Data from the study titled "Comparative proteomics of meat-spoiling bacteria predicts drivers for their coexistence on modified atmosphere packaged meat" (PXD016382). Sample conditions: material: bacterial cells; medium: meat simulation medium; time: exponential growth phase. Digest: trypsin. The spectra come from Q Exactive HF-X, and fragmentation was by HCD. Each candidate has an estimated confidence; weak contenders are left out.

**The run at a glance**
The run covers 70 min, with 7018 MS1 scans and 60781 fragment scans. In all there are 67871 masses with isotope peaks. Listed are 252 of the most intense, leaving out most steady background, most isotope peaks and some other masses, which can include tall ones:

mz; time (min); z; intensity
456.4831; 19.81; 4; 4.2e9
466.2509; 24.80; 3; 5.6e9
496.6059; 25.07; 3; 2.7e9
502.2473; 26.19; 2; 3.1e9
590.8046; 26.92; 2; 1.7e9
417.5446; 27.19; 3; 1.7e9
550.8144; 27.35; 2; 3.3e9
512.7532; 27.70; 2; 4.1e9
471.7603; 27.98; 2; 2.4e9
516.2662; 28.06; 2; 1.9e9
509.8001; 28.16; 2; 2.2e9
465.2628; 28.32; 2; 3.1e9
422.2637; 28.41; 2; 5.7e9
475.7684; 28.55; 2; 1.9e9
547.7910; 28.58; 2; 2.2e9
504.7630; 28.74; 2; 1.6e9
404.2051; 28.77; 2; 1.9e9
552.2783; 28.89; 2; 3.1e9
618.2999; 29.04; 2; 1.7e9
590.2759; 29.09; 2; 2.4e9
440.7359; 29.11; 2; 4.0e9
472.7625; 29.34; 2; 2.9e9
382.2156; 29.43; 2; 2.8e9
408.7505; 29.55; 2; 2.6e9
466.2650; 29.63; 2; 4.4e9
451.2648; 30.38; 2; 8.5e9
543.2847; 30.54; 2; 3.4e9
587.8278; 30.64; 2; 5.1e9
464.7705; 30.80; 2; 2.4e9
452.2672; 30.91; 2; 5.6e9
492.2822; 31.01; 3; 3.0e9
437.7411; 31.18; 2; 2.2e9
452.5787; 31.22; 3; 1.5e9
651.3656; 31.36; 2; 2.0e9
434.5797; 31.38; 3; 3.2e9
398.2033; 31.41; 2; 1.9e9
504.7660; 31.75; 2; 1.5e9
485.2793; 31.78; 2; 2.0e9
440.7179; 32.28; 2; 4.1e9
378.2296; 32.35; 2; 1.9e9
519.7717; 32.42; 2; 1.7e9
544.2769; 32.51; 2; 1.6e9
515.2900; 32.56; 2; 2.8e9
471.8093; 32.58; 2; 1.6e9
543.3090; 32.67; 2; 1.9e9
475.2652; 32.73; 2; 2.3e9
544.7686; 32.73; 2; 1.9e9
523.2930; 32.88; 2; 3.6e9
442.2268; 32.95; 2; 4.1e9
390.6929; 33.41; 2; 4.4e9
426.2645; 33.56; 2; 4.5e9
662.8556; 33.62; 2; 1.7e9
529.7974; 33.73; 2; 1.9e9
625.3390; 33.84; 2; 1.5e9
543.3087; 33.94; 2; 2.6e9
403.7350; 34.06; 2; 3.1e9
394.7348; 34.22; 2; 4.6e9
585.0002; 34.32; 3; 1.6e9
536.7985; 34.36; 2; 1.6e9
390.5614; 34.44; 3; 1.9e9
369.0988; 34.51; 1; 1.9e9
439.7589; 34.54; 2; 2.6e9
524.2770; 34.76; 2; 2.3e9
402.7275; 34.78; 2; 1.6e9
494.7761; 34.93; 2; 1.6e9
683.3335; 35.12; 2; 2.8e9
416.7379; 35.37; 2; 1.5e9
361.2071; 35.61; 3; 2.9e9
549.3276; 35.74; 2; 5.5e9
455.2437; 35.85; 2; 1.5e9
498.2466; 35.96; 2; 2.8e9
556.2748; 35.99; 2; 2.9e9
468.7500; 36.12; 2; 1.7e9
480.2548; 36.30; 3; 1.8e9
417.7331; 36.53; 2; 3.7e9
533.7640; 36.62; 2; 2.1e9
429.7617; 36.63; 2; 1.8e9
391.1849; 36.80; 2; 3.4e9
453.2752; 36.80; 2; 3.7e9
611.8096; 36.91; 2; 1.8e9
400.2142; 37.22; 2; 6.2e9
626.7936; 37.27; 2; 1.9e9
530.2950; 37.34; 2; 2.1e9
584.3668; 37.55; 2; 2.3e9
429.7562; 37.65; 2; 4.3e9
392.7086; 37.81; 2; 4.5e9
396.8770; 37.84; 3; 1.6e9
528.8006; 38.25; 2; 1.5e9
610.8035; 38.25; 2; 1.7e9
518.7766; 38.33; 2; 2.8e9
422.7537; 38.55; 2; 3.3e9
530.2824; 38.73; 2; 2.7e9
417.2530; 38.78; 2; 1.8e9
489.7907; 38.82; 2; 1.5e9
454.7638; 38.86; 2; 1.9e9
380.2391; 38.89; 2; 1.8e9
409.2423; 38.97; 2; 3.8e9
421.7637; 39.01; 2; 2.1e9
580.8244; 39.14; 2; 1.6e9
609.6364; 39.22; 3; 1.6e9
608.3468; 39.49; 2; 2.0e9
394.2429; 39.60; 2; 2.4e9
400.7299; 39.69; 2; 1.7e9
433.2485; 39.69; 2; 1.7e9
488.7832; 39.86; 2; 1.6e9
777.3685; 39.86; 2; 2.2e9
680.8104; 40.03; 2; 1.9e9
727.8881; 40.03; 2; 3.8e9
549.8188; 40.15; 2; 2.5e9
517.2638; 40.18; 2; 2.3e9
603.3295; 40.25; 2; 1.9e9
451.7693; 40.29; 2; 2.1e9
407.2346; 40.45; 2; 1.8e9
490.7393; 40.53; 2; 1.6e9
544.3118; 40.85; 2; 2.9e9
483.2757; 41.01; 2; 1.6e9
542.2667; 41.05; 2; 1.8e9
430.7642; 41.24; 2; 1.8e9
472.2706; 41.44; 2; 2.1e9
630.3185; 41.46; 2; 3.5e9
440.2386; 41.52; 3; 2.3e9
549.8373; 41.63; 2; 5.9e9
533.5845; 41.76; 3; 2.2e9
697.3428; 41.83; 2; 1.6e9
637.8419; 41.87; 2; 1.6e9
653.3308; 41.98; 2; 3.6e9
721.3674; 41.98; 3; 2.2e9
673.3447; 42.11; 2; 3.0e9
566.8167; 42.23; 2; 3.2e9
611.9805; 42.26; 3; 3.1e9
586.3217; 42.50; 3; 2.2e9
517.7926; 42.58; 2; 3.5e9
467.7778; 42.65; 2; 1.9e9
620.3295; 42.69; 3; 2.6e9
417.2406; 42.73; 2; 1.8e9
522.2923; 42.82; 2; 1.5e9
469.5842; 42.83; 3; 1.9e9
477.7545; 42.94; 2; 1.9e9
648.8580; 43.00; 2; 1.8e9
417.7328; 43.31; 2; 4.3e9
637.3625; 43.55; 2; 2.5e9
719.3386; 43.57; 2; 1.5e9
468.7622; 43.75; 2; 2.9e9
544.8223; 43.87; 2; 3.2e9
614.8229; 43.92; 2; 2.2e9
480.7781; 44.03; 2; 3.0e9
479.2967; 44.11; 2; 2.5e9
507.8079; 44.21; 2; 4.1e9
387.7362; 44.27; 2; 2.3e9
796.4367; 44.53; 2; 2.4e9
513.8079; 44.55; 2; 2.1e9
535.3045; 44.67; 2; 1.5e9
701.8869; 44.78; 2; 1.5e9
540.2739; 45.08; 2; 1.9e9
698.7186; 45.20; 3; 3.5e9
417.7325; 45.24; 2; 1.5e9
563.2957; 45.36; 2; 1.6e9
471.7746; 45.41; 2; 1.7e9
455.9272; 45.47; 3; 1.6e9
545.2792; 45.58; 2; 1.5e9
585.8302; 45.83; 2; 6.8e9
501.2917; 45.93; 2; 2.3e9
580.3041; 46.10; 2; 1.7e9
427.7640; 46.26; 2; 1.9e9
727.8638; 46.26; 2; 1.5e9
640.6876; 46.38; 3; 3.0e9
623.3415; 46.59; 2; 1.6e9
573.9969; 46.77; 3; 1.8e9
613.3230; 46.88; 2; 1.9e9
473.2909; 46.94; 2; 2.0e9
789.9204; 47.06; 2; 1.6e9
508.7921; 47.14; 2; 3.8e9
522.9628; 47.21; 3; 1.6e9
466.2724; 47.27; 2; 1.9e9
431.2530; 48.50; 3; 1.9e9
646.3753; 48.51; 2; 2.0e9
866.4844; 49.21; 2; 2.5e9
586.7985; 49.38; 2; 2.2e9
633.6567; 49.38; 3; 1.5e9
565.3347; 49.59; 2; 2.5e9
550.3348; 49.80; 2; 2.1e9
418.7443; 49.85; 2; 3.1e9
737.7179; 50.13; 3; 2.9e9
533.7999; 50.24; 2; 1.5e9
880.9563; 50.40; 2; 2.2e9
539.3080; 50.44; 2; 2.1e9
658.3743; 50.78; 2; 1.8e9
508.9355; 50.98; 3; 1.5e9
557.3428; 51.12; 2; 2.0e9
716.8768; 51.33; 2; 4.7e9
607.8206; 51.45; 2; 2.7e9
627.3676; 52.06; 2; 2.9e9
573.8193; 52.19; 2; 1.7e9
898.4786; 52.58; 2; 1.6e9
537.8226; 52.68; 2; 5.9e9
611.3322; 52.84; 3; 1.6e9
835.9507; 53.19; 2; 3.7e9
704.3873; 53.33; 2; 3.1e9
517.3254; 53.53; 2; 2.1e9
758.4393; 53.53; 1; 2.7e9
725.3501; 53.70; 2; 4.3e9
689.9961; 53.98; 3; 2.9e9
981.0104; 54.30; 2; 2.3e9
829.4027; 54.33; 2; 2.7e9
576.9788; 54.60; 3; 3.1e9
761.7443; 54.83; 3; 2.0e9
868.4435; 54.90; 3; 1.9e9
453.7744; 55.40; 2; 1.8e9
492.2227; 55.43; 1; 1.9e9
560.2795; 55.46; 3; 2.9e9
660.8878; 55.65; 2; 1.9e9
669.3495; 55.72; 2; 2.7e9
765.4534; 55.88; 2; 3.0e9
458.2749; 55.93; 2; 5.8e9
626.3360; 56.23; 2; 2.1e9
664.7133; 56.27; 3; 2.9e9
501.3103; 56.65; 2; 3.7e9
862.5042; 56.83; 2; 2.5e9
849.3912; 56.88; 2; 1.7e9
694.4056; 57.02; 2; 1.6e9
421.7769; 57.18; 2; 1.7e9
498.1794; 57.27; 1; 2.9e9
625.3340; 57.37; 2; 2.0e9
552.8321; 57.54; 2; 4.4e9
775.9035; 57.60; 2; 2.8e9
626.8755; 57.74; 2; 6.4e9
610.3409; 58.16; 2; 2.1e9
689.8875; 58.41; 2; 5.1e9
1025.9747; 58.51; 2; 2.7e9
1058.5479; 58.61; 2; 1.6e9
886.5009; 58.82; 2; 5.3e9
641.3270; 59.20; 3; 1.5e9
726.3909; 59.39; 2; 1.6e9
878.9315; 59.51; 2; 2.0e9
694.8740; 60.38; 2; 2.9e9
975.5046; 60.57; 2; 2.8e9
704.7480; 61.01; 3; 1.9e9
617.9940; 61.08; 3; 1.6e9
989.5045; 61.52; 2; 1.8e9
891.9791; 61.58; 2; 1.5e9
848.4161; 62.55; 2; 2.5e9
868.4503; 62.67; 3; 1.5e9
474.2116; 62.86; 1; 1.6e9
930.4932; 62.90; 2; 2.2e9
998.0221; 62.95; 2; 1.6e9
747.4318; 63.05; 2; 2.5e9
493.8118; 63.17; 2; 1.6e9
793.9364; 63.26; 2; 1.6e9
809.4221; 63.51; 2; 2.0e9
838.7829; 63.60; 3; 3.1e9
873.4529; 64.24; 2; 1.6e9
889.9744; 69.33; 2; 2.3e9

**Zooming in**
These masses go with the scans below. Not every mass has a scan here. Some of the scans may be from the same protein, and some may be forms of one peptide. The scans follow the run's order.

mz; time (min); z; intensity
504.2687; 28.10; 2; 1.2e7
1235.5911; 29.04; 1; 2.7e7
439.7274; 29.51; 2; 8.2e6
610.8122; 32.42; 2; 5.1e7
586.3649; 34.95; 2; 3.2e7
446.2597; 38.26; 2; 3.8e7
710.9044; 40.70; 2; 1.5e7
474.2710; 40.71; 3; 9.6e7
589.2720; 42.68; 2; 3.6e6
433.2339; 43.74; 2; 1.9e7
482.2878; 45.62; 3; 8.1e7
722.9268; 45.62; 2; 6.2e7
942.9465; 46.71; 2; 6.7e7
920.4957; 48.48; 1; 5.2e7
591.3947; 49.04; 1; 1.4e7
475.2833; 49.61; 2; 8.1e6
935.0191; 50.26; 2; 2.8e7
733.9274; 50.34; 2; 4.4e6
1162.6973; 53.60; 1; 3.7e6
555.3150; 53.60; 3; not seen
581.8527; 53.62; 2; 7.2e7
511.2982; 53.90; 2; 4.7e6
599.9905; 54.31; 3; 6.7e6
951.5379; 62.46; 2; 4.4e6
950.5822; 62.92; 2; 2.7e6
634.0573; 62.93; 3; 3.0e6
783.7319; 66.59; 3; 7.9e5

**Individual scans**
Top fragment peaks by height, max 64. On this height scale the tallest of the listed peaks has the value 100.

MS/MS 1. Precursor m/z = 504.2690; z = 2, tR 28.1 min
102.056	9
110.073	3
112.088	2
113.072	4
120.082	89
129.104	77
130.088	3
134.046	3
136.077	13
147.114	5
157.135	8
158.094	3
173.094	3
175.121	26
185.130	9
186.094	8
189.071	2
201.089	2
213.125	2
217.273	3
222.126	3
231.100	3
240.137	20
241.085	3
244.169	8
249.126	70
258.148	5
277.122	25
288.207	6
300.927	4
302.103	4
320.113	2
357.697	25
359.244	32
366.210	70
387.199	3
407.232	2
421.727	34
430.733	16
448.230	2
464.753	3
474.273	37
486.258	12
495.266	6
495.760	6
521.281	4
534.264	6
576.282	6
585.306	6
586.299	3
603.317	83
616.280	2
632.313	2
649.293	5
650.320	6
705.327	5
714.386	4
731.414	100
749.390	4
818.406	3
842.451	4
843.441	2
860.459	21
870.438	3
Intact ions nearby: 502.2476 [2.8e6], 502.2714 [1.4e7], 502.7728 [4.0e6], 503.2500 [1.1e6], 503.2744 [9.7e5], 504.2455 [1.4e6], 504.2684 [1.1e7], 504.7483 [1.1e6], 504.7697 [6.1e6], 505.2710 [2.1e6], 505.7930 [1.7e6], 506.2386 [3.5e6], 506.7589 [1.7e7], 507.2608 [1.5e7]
Labelled peaks:
  102.056 imm E
  112.088 imm R-NH3
  120.082 imm F
  157.135 internal AL-CO
  158.094 y1-NH3+
  175.121 y1+
  185.130 internal AL
  240.137 internal EK-H2O
  249.126 a2+
  258.148 internal EK
  277.122 b2+
  288.207 y2+
  357.697 y6-NH3++
  359.244 y3+
  366.210 y6++
  421.727 y7-H2O++
  430.733 y7++
  474.273 y4+
  495.266 parent-H2O++
  534.264 b4+
  585.306 y5-H2O+
  603.317 y5+
  649.293 b5+
  714.386 y6-NH3+
  731.414 y6+
  842.451 y7-H2O+
  860.459 y7+
Top candidate: FEKEDALR
Match confidence: 99%
Protein: Hydrolase (KII88_04480, A0AB35FYV2)

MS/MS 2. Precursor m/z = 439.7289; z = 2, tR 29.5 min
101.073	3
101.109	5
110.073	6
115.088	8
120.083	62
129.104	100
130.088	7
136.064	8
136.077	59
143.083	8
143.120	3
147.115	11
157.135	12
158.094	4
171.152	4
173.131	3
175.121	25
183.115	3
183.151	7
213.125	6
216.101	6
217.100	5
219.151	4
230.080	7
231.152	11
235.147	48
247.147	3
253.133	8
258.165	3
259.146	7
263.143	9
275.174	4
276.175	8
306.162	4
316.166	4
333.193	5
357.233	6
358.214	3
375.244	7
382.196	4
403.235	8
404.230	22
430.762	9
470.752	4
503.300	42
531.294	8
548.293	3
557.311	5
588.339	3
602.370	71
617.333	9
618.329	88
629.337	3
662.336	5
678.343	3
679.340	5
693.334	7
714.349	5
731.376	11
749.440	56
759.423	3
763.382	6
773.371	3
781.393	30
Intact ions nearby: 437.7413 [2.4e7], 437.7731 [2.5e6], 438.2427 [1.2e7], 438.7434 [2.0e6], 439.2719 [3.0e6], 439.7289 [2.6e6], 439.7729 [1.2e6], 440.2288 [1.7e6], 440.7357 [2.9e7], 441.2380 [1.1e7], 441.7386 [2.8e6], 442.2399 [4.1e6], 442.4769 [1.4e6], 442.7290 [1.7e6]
Labelled peaks:
  120.083 imm F
  130.088 y1-NH3+
  147.115 y1+
  275.174 y2+
  617.333 y5+
  714.349 y6-NH3+
  731.376 y6+
Top candidate: FNDNLQK
Match confidence: 90%
Protein: Hydrolase (KII88_04480, A0AB35FYV2)

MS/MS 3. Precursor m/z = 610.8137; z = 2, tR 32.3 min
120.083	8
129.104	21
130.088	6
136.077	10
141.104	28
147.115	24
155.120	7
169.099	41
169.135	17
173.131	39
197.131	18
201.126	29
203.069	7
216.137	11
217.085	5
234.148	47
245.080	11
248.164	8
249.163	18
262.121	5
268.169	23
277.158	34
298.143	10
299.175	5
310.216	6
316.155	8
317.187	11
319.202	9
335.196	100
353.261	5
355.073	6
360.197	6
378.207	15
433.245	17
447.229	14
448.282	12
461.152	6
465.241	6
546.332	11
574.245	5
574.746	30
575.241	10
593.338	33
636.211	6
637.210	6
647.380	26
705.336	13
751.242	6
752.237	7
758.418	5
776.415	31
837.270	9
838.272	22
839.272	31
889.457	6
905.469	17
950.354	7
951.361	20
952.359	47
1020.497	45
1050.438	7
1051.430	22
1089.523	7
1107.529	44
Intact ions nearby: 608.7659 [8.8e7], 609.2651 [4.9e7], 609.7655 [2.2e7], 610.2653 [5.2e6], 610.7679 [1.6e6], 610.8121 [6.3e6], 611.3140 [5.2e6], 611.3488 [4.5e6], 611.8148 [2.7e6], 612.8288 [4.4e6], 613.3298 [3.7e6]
Labelled peaks:
  129.104 y1-H2O+
  130.088 y1-NH3+
  147.115 y1+
  173.131 a2+
  201.126 b2+
  248.164 y2+
  298.143 b3-H2O+
  299.175 internal LNA
  316.155 b3+
  319.202 y3+
  433.245 y4+
  546.332 y5+
  574.245 b5+
  647.380 y6+
  758.418 y7-H2O+
  905.469 y8+
  1020.497 y9+
  1089.523 y10-H2O+
  1107.529 y10+
Top candidate: LSDEETLNATK
Match confidence: 99%
Protein: Hydrolase (KII88_04480, A0AB35FYV2)

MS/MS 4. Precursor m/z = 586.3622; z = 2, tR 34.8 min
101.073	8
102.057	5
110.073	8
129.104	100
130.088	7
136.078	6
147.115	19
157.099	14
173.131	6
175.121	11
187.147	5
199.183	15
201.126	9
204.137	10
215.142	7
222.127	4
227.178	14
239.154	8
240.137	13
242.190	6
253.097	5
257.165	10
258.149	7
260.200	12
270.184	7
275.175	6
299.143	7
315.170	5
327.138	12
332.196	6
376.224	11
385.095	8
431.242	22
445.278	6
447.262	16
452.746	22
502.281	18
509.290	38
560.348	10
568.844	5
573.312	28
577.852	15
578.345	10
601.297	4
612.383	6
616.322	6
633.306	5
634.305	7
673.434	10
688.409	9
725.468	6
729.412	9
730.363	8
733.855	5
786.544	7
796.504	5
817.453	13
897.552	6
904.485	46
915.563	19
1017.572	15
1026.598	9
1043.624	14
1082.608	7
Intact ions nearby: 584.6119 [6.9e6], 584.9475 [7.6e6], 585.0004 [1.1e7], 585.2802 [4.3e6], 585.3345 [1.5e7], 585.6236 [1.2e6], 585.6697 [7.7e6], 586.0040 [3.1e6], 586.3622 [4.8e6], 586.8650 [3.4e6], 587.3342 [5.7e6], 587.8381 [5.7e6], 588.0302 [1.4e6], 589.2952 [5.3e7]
Labelled peaks:
  101.073 imm Q
  102.057 imm E
  129.104 y1-H2O+
  130.088 y1-NH3+
  147.115 y1+
  239.154 b2-H2O+
  240.137 b2-NH3+
  257.165 b2+
  258.149 y2-NH3+
  275.175 y2+
  376.224 y3+
  447.262 y4+
  560.348 y5+
  577.852 parent-NH3++
  612.383 b5+
  673.434 y6+
  725.468 b6+
  796.504 b7+
  897.552 b8+
  915.563 y8+
  1026.598 y9-NH3+
  1043.624 y9+
Top candidate: KQELLIATQK
Match confidence: 99%
Protein: Hydrolase (KII88_04480, A0AB35FYV2)

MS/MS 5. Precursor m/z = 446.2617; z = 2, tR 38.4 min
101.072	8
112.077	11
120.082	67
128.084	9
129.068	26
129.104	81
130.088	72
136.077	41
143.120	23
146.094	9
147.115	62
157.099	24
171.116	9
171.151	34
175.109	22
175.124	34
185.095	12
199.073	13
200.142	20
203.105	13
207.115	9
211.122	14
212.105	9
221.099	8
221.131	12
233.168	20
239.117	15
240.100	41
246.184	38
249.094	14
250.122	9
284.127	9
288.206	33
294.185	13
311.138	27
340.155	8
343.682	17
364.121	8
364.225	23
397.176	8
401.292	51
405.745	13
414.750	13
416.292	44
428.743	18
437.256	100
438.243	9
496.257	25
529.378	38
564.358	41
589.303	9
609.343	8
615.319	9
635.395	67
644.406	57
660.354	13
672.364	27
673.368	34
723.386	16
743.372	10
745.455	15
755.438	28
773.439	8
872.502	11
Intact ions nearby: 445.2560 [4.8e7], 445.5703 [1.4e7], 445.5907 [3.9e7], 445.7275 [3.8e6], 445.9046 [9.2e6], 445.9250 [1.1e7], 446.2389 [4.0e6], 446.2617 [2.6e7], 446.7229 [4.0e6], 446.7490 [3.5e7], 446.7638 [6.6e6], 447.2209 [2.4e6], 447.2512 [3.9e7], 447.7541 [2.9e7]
Labelled peaks:
  101.072 a1+
  136.077 imm Y
  239.117 b2-H2O+
  240.100 b2-NH3+
  288.206 y2+
  311.138 b3-NH3+
  401.292 y3+
  437.256 parent-H2O++
  564.358 y4+
  635.395 y5+
Top candidate: QQAYLLR
Match confidence: 95%
Protein: Hydrolase (KII88_04480, A0AB35FYV2)

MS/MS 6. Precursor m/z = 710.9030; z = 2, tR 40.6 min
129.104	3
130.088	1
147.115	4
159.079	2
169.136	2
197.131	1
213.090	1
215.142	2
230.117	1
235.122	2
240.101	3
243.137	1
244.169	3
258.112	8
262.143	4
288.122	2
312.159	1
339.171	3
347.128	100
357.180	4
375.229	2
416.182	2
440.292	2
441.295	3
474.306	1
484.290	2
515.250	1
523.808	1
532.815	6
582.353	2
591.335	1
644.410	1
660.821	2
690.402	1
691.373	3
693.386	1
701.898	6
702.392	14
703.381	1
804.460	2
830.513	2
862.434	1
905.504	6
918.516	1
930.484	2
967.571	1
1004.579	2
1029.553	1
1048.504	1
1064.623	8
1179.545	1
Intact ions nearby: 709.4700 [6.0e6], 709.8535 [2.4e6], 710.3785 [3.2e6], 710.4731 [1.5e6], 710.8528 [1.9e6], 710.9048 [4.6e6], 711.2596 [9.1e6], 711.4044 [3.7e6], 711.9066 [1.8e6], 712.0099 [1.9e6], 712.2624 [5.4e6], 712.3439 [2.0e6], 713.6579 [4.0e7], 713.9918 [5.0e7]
Labelled peaks:
  129.104 y1-H2O+
  130.088 y1-NH3+
  147.115 y1+
  230.117 a2+
  240.101 b2-H2O+
  258.112 b2+
  262.143 y2+
  339.171 b3-H2O+
  357.180 b3+
  375.229 y3+
  484.290 y9++
  523.808 y10-H2O++
  532.815 y10++
  582.353 y11++
  591.335 internal PHSVAV
  644.410 y6+
  701.898 parent-H2O++
  702.392 parent-NH3++
  830.513 y8+
  930.484 b9-NH3+
  967.571 y9+
  1029.553 b10-NH3+
  1064.623 y10+
Top candidate: QEVPHSVAVVIDK
Match confidence: 99%
Protein: GTPase Era (era, A0AB35G197)
Probable co-eluting peptide: TGEQVTLSSDAALK, charge 2, m/z 710.38; its peaks: b2+ 159.079, b3+ 288.122, b4+ 416.182, b5+ 515.250, y7+ 691.373, y8+ 804.460, y9+ 905.504, y10+ 1004.579

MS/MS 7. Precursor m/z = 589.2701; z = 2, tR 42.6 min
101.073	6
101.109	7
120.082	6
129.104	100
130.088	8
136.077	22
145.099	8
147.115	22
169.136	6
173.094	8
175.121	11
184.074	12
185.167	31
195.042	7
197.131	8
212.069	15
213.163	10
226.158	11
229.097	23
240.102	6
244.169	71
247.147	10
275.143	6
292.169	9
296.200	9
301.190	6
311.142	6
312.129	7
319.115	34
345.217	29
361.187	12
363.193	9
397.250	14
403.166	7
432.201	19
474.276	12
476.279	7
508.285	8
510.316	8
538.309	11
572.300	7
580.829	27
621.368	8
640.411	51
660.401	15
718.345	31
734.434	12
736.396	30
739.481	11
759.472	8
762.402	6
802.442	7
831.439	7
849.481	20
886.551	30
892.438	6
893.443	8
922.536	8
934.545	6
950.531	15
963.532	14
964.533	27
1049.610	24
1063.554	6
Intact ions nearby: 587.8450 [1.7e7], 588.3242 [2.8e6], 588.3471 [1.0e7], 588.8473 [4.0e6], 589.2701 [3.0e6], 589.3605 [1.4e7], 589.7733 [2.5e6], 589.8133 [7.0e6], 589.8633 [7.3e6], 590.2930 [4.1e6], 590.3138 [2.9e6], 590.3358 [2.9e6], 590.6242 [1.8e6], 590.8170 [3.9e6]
Labelled peaks: none
Top candidate: unassigned

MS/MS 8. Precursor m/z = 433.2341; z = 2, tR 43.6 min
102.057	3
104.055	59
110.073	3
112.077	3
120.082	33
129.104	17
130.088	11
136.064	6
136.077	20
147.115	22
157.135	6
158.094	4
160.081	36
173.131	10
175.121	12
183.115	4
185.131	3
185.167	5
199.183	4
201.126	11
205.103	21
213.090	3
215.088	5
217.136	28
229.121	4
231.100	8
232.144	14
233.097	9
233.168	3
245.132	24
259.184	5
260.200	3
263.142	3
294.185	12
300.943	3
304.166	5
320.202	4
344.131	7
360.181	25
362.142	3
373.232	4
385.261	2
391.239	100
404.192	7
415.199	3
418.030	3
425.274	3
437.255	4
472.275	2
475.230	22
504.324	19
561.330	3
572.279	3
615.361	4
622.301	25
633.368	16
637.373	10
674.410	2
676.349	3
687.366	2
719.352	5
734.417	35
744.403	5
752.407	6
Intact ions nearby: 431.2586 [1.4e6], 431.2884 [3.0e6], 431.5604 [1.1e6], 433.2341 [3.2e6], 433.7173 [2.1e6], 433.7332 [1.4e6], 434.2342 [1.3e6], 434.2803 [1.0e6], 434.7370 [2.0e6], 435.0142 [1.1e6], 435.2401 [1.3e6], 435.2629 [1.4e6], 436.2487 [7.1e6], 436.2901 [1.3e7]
Labelled peaks:
  102.057 imm E
  104.055 imm M
  120.082 imm F
  129.104 y1-H2O+
  130.088 y1-NH3+
  147.115 y1+
  205.103 a2+
  213.090 internal TE-H2O
  215.088 b2-H2O+
  217.136 internal PF-CO
  231.100 internal TE
  233.097 b2+
  245.132 internal PF
  294.185 y2+
  344.131 b3-H2O+
  362.142 b3+
  391.239 y3+
  475.230 b4+
  504.324 y4+
  572.279 b5+
  615.361 y5-H2O+
  633.368 y5+
  719.352 b6+
  734.417 y6+
Top candidate: MTEIPFK
Match confidence: 99%
Protein: GTPase Era (era, A0AB35G197)

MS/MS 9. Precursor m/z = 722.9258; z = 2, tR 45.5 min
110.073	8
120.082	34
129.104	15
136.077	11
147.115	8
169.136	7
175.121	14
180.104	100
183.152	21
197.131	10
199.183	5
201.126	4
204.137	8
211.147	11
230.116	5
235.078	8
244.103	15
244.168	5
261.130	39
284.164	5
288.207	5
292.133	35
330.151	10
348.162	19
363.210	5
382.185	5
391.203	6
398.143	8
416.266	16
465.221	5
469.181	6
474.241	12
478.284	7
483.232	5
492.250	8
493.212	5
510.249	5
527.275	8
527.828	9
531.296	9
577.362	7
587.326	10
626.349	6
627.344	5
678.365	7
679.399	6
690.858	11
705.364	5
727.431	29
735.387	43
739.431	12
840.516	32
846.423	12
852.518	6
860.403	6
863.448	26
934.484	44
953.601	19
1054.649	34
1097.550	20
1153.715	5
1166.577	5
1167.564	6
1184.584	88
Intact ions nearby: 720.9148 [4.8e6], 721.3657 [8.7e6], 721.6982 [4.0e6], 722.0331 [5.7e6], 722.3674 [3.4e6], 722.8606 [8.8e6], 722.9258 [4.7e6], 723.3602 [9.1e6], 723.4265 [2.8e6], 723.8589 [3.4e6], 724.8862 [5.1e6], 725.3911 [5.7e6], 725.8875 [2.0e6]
Labelled peaks:
  120.082 imm F
  129.104 y1-H2O+
  147.115 y1+
  204.137 y2+
  292.133 b3+
  391.203 b4+
  474.241 b5-H2O+
  492.250 b5+
  527.828 y10++
  577.362 y11++
  587.326 b6-H2O+
  727.431 y7+
  840.516 y8+
  953.601 y9+
  1054.649 y10+
  1153.715 y11+
Top candidate: SGFVTIIGRPNVGK
Match confidence: 99%
Protein: GTPase Era (era, A0AB35G197)
Probable co-eluting peptide: IM(+15.99)SYAQGFDQLR, charge 2, m/z 722.86; its peaks: y1+ 175.121, b2+ 261.130, y2+ 288.207, b3+ 348.162, y3+ 416.266, y4+ 531.296, y5+ 678.365, y6+ 735.387, y7+ 863.448, y8+ 934.484, y9+ 1097.550, y10+ 1184.584

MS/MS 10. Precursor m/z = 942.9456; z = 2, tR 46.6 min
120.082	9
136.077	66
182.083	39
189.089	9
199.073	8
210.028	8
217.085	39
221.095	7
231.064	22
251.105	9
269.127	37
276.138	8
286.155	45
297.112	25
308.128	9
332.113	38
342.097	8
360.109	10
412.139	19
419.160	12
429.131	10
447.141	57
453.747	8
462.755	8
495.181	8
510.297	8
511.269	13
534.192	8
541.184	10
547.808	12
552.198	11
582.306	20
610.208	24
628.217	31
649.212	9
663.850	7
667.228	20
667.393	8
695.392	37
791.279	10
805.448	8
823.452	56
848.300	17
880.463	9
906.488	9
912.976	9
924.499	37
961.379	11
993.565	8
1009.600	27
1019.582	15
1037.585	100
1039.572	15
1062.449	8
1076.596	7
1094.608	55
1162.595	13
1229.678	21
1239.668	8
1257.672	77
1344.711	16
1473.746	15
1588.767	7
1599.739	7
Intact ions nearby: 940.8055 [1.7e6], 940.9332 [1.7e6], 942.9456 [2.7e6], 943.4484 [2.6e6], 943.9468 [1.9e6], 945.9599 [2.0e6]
Labelled peaks:
  136.077 imm Y
  182.083 y1+
  189.089 internal SE-CO
  199.073 internal SE-H2O
  217.085 internal SE
  221.095 internal GY
  231.064 internal DD
  251.105 internal YS
  269.127 b2-NH3+
  286.155 b2+
  297.112 y2+
  308.128 internal GYS
  332.113 internal SED
  342.097 internal EDD-H2O
  360.109 internal EDD
  412.139 y3+
  447.141 internal SEDD
  453.747 b8-H2O++
  462.755 b8++
  495.181 internal YSED
  511.269 b4+
  541.184 y4+
  547.808 b10++
  582.306 b5+
  610.208 y5-H2O+
  628.217 y5+
  663.850 b12-H2O++
  667.393 a6+
  695.392 b6+
  791.279 y6+
  805.448 b7-H2O+
  823.452 b7+
  848.300 y7+
  906.488 b8-H2O+
  924.499 b8+
  1019.582 b9-H2O+
  1037.585 b9+
  1076.596 b10-H2O+
  1094.608 b10+
  1229.678 a11+
  1239.668 b11-H2O+
  1257.672 b11+
  1344.711 b12+
  1473.746 b13+
  1588.767 b14+
  1599.739 y14+
Top candidate: ERPQALQTLGYSEDDY
Match confidence: 99%
Protein: GTPase Era (era, A0AB35G197)

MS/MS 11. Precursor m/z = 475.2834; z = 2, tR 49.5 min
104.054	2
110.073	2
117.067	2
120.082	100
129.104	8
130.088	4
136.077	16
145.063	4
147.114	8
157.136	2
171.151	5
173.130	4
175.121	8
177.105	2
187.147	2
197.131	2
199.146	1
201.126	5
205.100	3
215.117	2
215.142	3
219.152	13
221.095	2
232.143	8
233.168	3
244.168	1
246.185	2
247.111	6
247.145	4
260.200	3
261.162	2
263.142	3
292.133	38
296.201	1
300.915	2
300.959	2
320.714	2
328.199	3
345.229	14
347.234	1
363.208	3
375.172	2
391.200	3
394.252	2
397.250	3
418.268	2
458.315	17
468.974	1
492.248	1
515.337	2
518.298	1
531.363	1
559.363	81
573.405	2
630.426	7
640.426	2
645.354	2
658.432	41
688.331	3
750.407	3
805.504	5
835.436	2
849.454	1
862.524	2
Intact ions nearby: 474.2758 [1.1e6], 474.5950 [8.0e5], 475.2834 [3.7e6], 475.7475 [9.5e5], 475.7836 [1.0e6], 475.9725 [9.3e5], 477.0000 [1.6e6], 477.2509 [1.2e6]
Relative to scan 9, this peptide measures about 495.28 Da lighter. Recurring here: scan 9's b3+, b4+ and b5+. Shifted by that mass: that scan's y7+ to 232.143 (y2+ here), y8+ to 345.229 (y3+ here), y9+ to 458.315 (y4+ here), y10+ to 559.363 (y5+ here), y11+ to 658.432 (y6+ here).
Labelled peaks:
  117.067 a2+
  120.082 imm F
  145.063 b2+
  173.130 internal VT-CO
  175.121 y1+
  177.105 internal GF-CO
  187.147 internal TI-CO
  197.131 internal TI-H2O
  201.126 internal VT
  205.100 internal GF
  215.117 y2-NH3+
  215.142 internal TI
  219.152 internal FV-CO
  232.143 y2+
  247.145 internal FV
  292.133 b3+
  320.714 y6-H2O++
  328.199 y3-NH3+
  345.229 y3+
  363.208 a4+
  391.200 b4+
  394.252 y7-H2O++
  458.315 y4+
  492.248 b5+
  559.363 y5+
  640.426 y6-H2O+
  658.432 y6+
  805.504 y7+
  862.524 y8+
Top candidate: SGFVTIIGR
Match confidence: 99%
Protein: GTPase Era (era, A0AB35G197)

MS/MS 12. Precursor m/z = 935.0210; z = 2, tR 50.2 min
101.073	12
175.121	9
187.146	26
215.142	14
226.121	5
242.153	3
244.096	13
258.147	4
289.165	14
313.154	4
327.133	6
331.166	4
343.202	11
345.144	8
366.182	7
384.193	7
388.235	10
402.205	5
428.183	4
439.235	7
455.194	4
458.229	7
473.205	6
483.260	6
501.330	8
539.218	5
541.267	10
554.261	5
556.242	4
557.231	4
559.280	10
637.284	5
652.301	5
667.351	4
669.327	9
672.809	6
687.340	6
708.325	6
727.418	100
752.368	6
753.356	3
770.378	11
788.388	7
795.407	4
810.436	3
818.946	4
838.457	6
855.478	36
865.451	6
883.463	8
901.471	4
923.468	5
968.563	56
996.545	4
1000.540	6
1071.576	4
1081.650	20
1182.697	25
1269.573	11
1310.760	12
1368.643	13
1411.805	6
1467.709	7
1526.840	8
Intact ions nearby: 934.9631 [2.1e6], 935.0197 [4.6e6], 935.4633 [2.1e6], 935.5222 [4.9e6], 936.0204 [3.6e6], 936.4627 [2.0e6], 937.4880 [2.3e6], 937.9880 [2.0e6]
Labelled peaks:
  101.073 imm Q
  175.121 y1+
  187.146 a2+
  215.142 b2+
  226.121 internal QP
  242.153 internal IQ
  244.096 internal QD
  289.165 y2+
  313.154 internal TQT-H2O
  327.133 internal QDT-H2O
  331.166 internal TQT
  343.202 b3+
  345.144 internal QDT
  388.235 y3+
  458.229 b4+
  473.205 internal QDTQ
  541.267 b5-H2O+
  559.280 b5+
  669.327 b6-H2O+
  687.340 b6+
  727.418 y6+
  770.378 b7-H2O+
  788.388 b7+
  818.946 y14-H2O++
  838.457 y7-NH3+
  855.478 y7+
  883.463 b8-H2O+
  901.471 b8+
  968.563 y8+
  996.545 b9-H2O+
  1081.650 y9+
  1182.697 y10+
  1310.760 y11+
  1411.805 y12+
  1526.840 y13+
Top candidate: TIQDTQTILQPELVNR
Match confidence: 99%
Protein: Hydrolase (KII88_04480, A0AB35FYV2)

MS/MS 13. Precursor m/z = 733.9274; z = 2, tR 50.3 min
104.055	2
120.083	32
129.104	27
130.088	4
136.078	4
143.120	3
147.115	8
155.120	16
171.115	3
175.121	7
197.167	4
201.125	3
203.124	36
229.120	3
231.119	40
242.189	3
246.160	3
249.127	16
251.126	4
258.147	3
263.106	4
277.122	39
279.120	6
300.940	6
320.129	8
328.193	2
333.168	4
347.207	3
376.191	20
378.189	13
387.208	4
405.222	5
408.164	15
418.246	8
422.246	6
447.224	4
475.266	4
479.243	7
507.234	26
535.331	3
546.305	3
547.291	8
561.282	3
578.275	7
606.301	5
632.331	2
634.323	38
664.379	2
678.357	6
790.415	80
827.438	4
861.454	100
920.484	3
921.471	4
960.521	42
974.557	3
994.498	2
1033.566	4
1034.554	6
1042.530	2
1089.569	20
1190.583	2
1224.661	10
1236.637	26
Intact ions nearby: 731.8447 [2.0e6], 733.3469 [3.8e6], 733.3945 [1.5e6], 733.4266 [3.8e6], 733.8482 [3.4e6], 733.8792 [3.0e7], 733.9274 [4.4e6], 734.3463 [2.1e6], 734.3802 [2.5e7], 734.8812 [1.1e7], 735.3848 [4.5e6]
Labelled peaks: none
Top candidate: no peptide assigned

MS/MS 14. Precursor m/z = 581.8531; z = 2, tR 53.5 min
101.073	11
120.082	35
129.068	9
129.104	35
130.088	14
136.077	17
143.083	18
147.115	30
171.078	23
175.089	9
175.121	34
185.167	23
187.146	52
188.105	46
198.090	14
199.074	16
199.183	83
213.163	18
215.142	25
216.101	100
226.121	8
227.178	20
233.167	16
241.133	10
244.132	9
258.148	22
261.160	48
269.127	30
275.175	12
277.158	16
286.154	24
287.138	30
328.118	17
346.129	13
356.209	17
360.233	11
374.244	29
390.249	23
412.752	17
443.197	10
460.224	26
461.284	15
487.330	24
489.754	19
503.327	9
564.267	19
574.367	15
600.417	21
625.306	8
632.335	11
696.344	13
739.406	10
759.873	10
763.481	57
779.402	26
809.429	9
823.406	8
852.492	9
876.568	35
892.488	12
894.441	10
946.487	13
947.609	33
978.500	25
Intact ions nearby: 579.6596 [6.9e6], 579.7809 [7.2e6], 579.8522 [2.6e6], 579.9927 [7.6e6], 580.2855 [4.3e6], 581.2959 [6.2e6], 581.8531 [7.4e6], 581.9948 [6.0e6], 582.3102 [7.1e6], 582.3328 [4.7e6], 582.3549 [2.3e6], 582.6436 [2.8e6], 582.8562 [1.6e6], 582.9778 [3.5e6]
Labelled peaks:
  129.104 y1-H2O+
  130.088 y1-NH3+
  136.077 imm Y
  147.115 y1+
  188.105 a2+
  198.090 b2-H2O+
  199.074 b2-NH3+
  216.101 b2+
  244.132 y2-NH3+
  261.160 y2+
  269.127 b3-H2O+
  287.138 b3+
  374.244 y3+
  461.284 internal AIYL
  487.330 y4+
  503.327 internal IYLL
  600.417 y5+
  763.481 y6+
  876.568 y7+
  947.609 y8+
Top candidate: NTAIYLLINK
Match confidence: 99%
Protein: GTPase Era (era, A0AB35G197)
Probable co-eluting peptide: IPEGKDVLLFELDQK, charge 3, m/z 581.99; its peaks: y2+ 275.175, y5+ 632.335, b7+ 739.406, y6+ 779.402, b8+ 852.492, y7+ 892.488

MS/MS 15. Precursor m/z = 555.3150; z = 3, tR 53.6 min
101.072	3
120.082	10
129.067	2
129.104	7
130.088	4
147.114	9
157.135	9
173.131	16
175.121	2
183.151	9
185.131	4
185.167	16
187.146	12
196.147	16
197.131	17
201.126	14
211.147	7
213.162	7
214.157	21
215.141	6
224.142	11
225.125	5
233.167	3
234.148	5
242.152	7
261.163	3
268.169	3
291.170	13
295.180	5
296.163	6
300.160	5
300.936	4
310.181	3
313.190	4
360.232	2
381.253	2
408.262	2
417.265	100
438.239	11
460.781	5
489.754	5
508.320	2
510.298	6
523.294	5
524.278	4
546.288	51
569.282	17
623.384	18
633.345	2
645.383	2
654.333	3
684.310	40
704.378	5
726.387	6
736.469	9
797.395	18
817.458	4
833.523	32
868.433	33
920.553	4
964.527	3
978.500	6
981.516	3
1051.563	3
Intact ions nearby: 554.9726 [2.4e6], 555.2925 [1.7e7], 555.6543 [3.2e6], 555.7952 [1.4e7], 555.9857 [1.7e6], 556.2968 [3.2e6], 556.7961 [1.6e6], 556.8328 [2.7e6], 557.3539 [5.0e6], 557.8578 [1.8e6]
Labelled peaks:
  120.082 imm F
  175.121 y1+
  185.167 a2+
  213.162 b2+
  633.345 y5+
  704.378 y6+
  726.387 y13++
  817.458 y7+
  964.527 y8+
  1051.563 y9+
Top candidate: VITGLESFLADNTKR
Match confidence: 90%
Protein: Hydrolase (KII88_04480, A0AB35FYV2)
Probable co-eluting peptide: QLALDMFGSK, charge 2, m/z 555.29; its peaks: y1+ 147.114, y2+ 234.148, b2+ 242.152, y3+ 291.170, b3+ 313.190, y4+ 438.239, y5+ 569.282, y6+ 684.310, y7+ 797.395, y8+ 868.433, y9+ 981.516

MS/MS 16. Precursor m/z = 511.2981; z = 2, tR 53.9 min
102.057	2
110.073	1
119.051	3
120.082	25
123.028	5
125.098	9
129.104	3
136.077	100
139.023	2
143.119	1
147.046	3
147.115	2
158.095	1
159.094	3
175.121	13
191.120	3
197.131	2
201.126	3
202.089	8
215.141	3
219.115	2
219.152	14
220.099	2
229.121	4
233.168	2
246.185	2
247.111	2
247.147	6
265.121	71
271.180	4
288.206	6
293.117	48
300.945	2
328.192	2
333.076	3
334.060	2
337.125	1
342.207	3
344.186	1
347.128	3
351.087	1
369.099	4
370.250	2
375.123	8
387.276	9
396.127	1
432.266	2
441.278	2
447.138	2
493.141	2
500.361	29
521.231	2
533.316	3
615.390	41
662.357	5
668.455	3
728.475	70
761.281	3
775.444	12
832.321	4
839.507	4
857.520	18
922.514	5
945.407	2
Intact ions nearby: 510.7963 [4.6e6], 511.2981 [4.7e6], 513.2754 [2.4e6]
Labelled peaks:
  102.057 imm E
  120.082 imm F
  129.104 y1-H2O+
  147.115 y1+
  159.094 imm W
  219.152 a2+
  246.185 y2+
  247.147 b2+
  432.266 y3+
  533.316 y4+
  662.357 y5+
  775.444 y6+
  922.514 y7+
Top candidate: VFLETWVK
Match confidence: 90%
Protein: GTPase Era (era, A0AB35G197)
Probable co-eluting peptide: YEIDLVLR, charge 2, m/z 510.79; its peaks: y1+ 175.121, y2+ 288.206, b2+ 293.117, y3+ 387.276, y4+ 500.361, b4+ 521.231, y5+ 615.390, y6+ 728.475, y7+ 857.520

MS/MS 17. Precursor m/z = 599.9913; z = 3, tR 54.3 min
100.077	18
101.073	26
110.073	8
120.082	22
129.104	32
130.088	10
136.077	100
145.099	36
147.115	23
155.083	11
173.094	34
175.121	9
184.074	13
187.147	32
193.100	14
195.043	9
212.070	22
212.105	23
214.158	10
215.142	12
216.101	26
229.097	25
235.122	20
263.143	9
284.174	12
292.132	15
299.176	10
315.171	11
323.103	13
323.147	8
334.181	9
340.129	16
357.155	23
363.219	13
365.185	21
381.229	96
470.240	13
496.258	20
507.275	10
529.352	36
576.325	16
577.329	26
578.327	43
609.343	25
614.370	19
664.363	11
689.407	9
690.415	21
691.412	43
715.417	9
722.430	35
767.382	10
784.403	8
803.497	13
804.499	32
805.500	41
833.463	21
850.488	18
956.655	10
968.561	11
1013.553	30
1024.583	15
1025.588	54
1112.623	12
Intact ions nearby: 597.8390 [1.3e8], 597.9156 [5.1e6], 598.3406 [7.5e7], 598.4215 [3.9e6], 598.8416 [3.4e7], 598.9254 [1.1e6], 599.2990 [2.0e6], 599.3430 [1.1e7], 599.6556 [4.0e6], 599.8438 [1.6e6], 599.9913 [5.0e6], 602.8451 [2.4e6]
Labelled peaks:
  101.073 imm Q
  110.073 imm H
  129.104 y1-H2O+
  130.088 y1-NH3+
  136.077 imm Y
  147.115 y1+
  212.070 b2-NH3+
  229.097 b2+
  284.174 y2+
  315.171 internal SQV
  340.129 b3-NH3+
  357.155 b3+
  363.219 y3-H2O+
  381.229 y3+
  470.240 b4+
  496.258 y4+
  507.275 y8++
  609.343 y5+
  664.363 y11++
  722.430 y6+
  767.382 b7-NH3+
  784.403 b7+
  833.463 y7-NH3+
  850.488 y7+
  1013.553 y8+
  1112.623 y9+
Top candidate: NNQISQVYQLLDPHK with an M+1 precursor
Match confidence: 99%
Protein: Hydrolase (KII88_04480, A0AB35FYV2)

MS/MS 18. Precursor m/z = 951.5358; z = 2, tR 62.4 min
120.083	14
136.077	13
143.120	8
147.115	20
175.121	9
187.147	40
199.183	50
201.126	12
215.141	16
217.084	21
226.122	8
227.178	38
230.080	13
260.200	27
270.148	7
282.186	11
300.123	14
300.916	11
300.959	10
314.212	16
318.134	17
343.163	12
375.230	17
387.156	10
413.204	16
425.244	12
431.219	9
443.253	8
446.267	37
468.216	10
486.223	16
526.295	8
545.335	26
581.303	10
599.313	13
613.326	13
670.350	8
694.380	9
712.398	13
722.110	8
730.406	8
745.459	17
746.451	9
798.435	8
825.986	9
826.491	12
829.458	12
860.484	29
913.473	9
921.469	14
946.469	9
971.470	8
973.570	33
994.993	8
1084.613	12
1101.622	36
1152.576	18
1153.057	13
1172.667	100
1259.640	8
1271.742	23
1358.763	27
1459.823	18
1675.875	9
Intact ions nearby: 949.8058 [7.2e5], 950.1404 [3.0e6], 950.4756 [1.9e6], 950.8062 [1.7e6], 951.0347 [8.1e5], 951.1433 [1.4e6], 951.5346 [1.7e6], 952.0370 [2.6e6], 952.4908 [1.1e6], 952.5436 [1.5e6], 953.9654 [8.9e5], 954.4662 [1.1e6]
Labelled peaks:
  147.115 y1+
  199.183 a2+
  201.126 internal LS
  217.084 internal SE
  227.178 b2+
  260.200 y2+
  300.123 internal SET-H2O
  314.212 b3+
  318.134 internal SET
  375.230 y3+
  425.244 b4-H2O+
  431.219 internal LSET
  443.253 b4+
  446.267 y4+
  526.295 b5-H2O+
  545.335 y5+
  613.326 b6-H2O+
  712.398 b7-H2O+
  730.406 b7+
  745.459 y7+
  829.458 y16-H2O++
  860.484 y8+
  973.570 y9+
  1084.613 y10-NH3+
  1101.622 y10+
  1172.667 y11+
  1271.742 y12+
  1358.763 y13+
  1459.823 y14+
  1675.875 y16+
Top candidate: ILSETSVAQLDSLVADIK
Match confidence: 99%
Protein: Hydrolase (KII88_04480, A0AB35FYV2)

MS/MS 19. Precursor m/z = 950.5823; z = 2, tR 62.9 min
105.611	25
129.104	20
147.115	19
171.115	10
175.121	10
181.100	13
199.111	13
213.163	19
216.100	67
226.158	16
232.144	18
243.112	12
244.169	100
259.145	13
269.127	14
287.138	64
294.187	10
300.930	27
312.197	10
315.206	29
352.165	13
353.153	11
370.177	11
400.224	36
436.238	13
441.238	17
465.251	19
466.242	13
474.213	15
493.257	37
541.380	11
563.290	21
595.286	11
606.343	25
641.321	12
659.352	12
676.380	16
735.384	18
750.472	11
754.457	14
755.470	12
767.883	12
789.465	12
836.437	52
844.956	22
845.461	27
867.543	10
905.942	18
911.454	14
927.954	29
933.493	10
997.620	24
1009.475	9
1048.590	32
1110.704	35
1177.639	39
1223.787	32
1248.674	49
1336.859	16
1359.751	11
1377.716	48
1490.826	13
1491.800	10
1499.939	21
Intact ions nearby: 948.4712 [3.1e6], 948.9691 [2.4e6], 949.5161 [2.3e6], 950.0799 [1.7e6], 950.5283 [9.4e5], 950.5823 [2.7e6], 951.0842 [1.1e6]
Labelled peaks:
  129.104 y1-H2O+
  147.115 y1+
  216.100 b2+
  226.158 y2-H2O+
  244.169 y2+
  259.145 a3+
  269.127 b3-H2O+
  287.138 b3+
  315.206 y3+
  400.224 b4+
  541.380 y5+
  563.290 b5+
  659.352 b6-NH3+
  676.380 b6+
  750.472 y13++
  755.470 y7+
  789.465 b7+
  997.620 y9+
  1110.704 y10+
  1223.787 y11+
  1499.939 y13+
Top candidate: NTAIYLLINKVDLLAPK with an M+1 precursor
Match confidence: 99%
Protein: GTPase Era (era, A0AB35G197)

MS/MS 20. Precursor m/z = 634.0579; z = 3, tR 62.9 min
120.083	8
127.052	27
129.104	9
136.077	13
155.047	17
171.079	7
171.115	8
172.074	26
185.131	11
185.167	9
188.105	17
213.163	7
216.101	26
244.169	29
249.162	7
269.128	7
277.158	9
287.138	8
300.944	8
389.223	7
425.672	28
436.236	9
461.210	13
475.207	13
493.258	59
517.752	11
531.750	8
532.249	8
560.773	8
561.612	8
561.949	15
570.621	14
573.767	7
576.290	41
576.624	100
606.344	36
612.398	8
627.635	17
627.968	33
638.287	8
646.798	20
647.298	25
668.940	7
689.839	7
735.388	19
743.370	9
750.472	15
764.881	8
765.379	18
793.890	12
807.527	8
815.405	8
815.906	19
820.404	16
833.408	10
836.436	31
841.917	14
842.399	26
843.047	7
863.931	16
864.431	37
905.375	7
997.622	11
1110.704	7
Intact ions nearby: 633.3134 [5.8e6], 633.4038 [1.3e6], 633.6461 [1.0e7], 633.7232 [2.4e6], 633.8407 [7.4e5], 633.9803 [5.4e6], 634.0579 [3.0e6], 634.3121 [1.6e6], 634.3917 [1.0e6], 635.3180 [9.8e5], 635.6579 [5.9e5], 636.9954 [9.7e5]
Labelled peaks:
  129.104 y1-H2O+
  136.077 imm Y
  188.105 a2+
  216.101 b2+
  244.169 y2+
  269.128 b3-H2O+
  287.138 b3+
  612.398 y11++
  668.940 y12++
  750.472 y13++
  997.622 y9+
  1110.704 y10+
Top candidate: NTAIYLLINKVDLLAPK with an M+1 precursor
Match confidence: 90%
Protein: GTPase Era (era, A0AB35G197)

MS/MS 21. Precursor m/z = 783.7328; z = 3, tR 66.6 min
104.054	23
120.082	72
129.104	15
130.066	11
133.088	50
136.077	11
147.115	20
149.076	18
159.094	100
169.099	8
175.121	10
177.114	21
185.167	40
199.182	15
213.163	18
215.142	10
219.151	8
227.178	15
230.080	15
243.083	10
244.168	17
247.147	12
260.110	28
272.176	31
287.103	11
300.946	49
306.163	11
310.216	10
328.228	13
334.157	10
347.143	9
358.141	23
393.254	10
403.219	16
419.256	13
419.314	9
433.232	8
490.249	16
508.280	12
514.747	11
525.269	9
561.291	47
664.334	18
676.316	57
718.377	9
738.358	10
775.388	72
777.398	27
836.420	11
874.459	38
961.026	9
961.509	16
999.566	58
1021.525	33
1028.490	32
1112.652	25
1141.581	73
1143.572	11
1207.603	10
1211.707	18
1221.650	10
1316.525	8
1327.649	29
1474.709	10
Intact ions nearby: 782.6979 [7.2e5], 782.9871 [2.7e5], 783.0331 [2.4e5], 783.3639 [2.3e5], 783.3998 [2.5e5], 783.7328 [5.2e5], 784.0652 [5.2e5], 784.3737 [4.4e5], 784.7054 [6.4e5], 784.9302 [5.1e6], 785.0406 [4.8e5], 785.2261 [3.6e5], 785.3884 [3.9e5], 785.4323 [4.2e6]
Labelled peaks:
  104.054 imm M
  120.082 imm F
  159.094 imm W
  175.121 y1+
  219.151 internal FV-CO
  247.147 internal FV
  272.176 y2+
  306.163 internal WF-CO
  334.157 internal WF
  403.219 y3+
  490.249 y4+
  514.747 b11++
  561.291 y5+
  664.334 b13++
  676.316 y6+
  775.388 y7+
  777.398 parent-H2O+++
  874.459 y8+
  1021.525 y9+
  1028.490 b11+
  1141.581 b12+
  1207.603 y10+
  1327.649 b13+
  1474.709 b14+
Top candidate: SAFSALHGADAIWFVVDASMPR with an M+1 precursor
Match confidence: 99%
Protein: GTPase Era (era, A0AB35G197)

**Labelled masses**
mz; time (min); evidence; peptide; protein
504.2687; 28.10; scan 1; FEKEDALR; Hydrolase (A0AB35FYV2)
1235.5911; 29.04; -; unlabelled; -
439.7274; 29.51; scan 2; FNDNLQK; Hydrolase (A0AB35FYV2)
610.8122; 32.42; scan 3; LSDEETLNATK; Hydrolase (A0AB35FYV2)
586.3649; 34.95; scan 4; KQELLIATQK; Hydrolase (A0AB35FYV2)
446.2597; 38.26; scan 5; QQAYLLR; Hydrolase (A0AB35FYV2)
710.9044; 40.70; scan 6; QEVPHSVAVVIDK; era
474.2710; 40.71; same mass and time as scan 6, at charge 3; QEVPHSVAVVIDK; era
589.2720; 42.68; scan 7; unlabelled; -
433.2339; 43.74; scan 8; MTEIPFK; era
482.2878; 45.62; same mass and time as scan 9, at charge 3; SGFVTIIGRPNVGK; era
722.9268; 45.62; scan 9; SGFVTIIGRPNVGK; era
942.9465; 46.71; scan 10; ERPQALQTLGYSEDDY; era
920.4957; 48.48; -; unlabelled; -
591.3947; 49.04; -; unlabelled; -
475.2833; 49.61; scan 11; SGFVTIIGR; era
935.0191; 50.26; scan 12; TIQDTQTILQPELVNR; Hydrolase (A0AB35FYV2)
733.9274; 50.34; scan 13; unlabelled; -
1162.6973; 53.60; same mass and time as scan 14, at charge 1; NTAIYLLINK; era
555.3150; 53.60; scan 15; VITGLESFLADNTKR; Hydrolase (A0AB35FYV2)
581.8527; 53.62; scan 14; NTAIYLLINK; era
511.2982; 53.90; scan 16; VFLETWVK; era
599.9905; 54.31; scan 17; NNQISQVYQLLDPHK with an M+1 precursor; Hydrolase (A0AB35FYV2)
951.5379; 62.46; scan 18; ILSETSVAQLDSLVADIK; Hydrolase (A0AB35FYV2)
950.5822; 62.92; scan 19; NTAIYLLINKVDLLAPK with an M+1 precursor; era
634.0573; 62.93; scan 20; NTAIYLLINKVDLLAPK with an M+1 precursor; era
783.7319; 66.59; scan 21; SAFSALHGADAIWFVVDASMPR with an M+1 precursor; era

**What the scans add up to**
- Scans 1, 2, 3, 4, 5, 12, 15, 17 and 18: 9 peptides of Hydrolase (KII88_04480, A0AB35FYV2). These scans cover residues 2-17, 34-73, 146-156, 163-177, 213-222 and 234-248 of its 283 residues.
- Scans 6, 8, 9, 10, 11, 14, 16, 19, 20 and 21: 9 peptides of GTPase Era (era, A0AB35G197). These scans cover residues 1-21, 80-101, 117-133, 209-221, 274-281 and 288-303 of its 303 residues.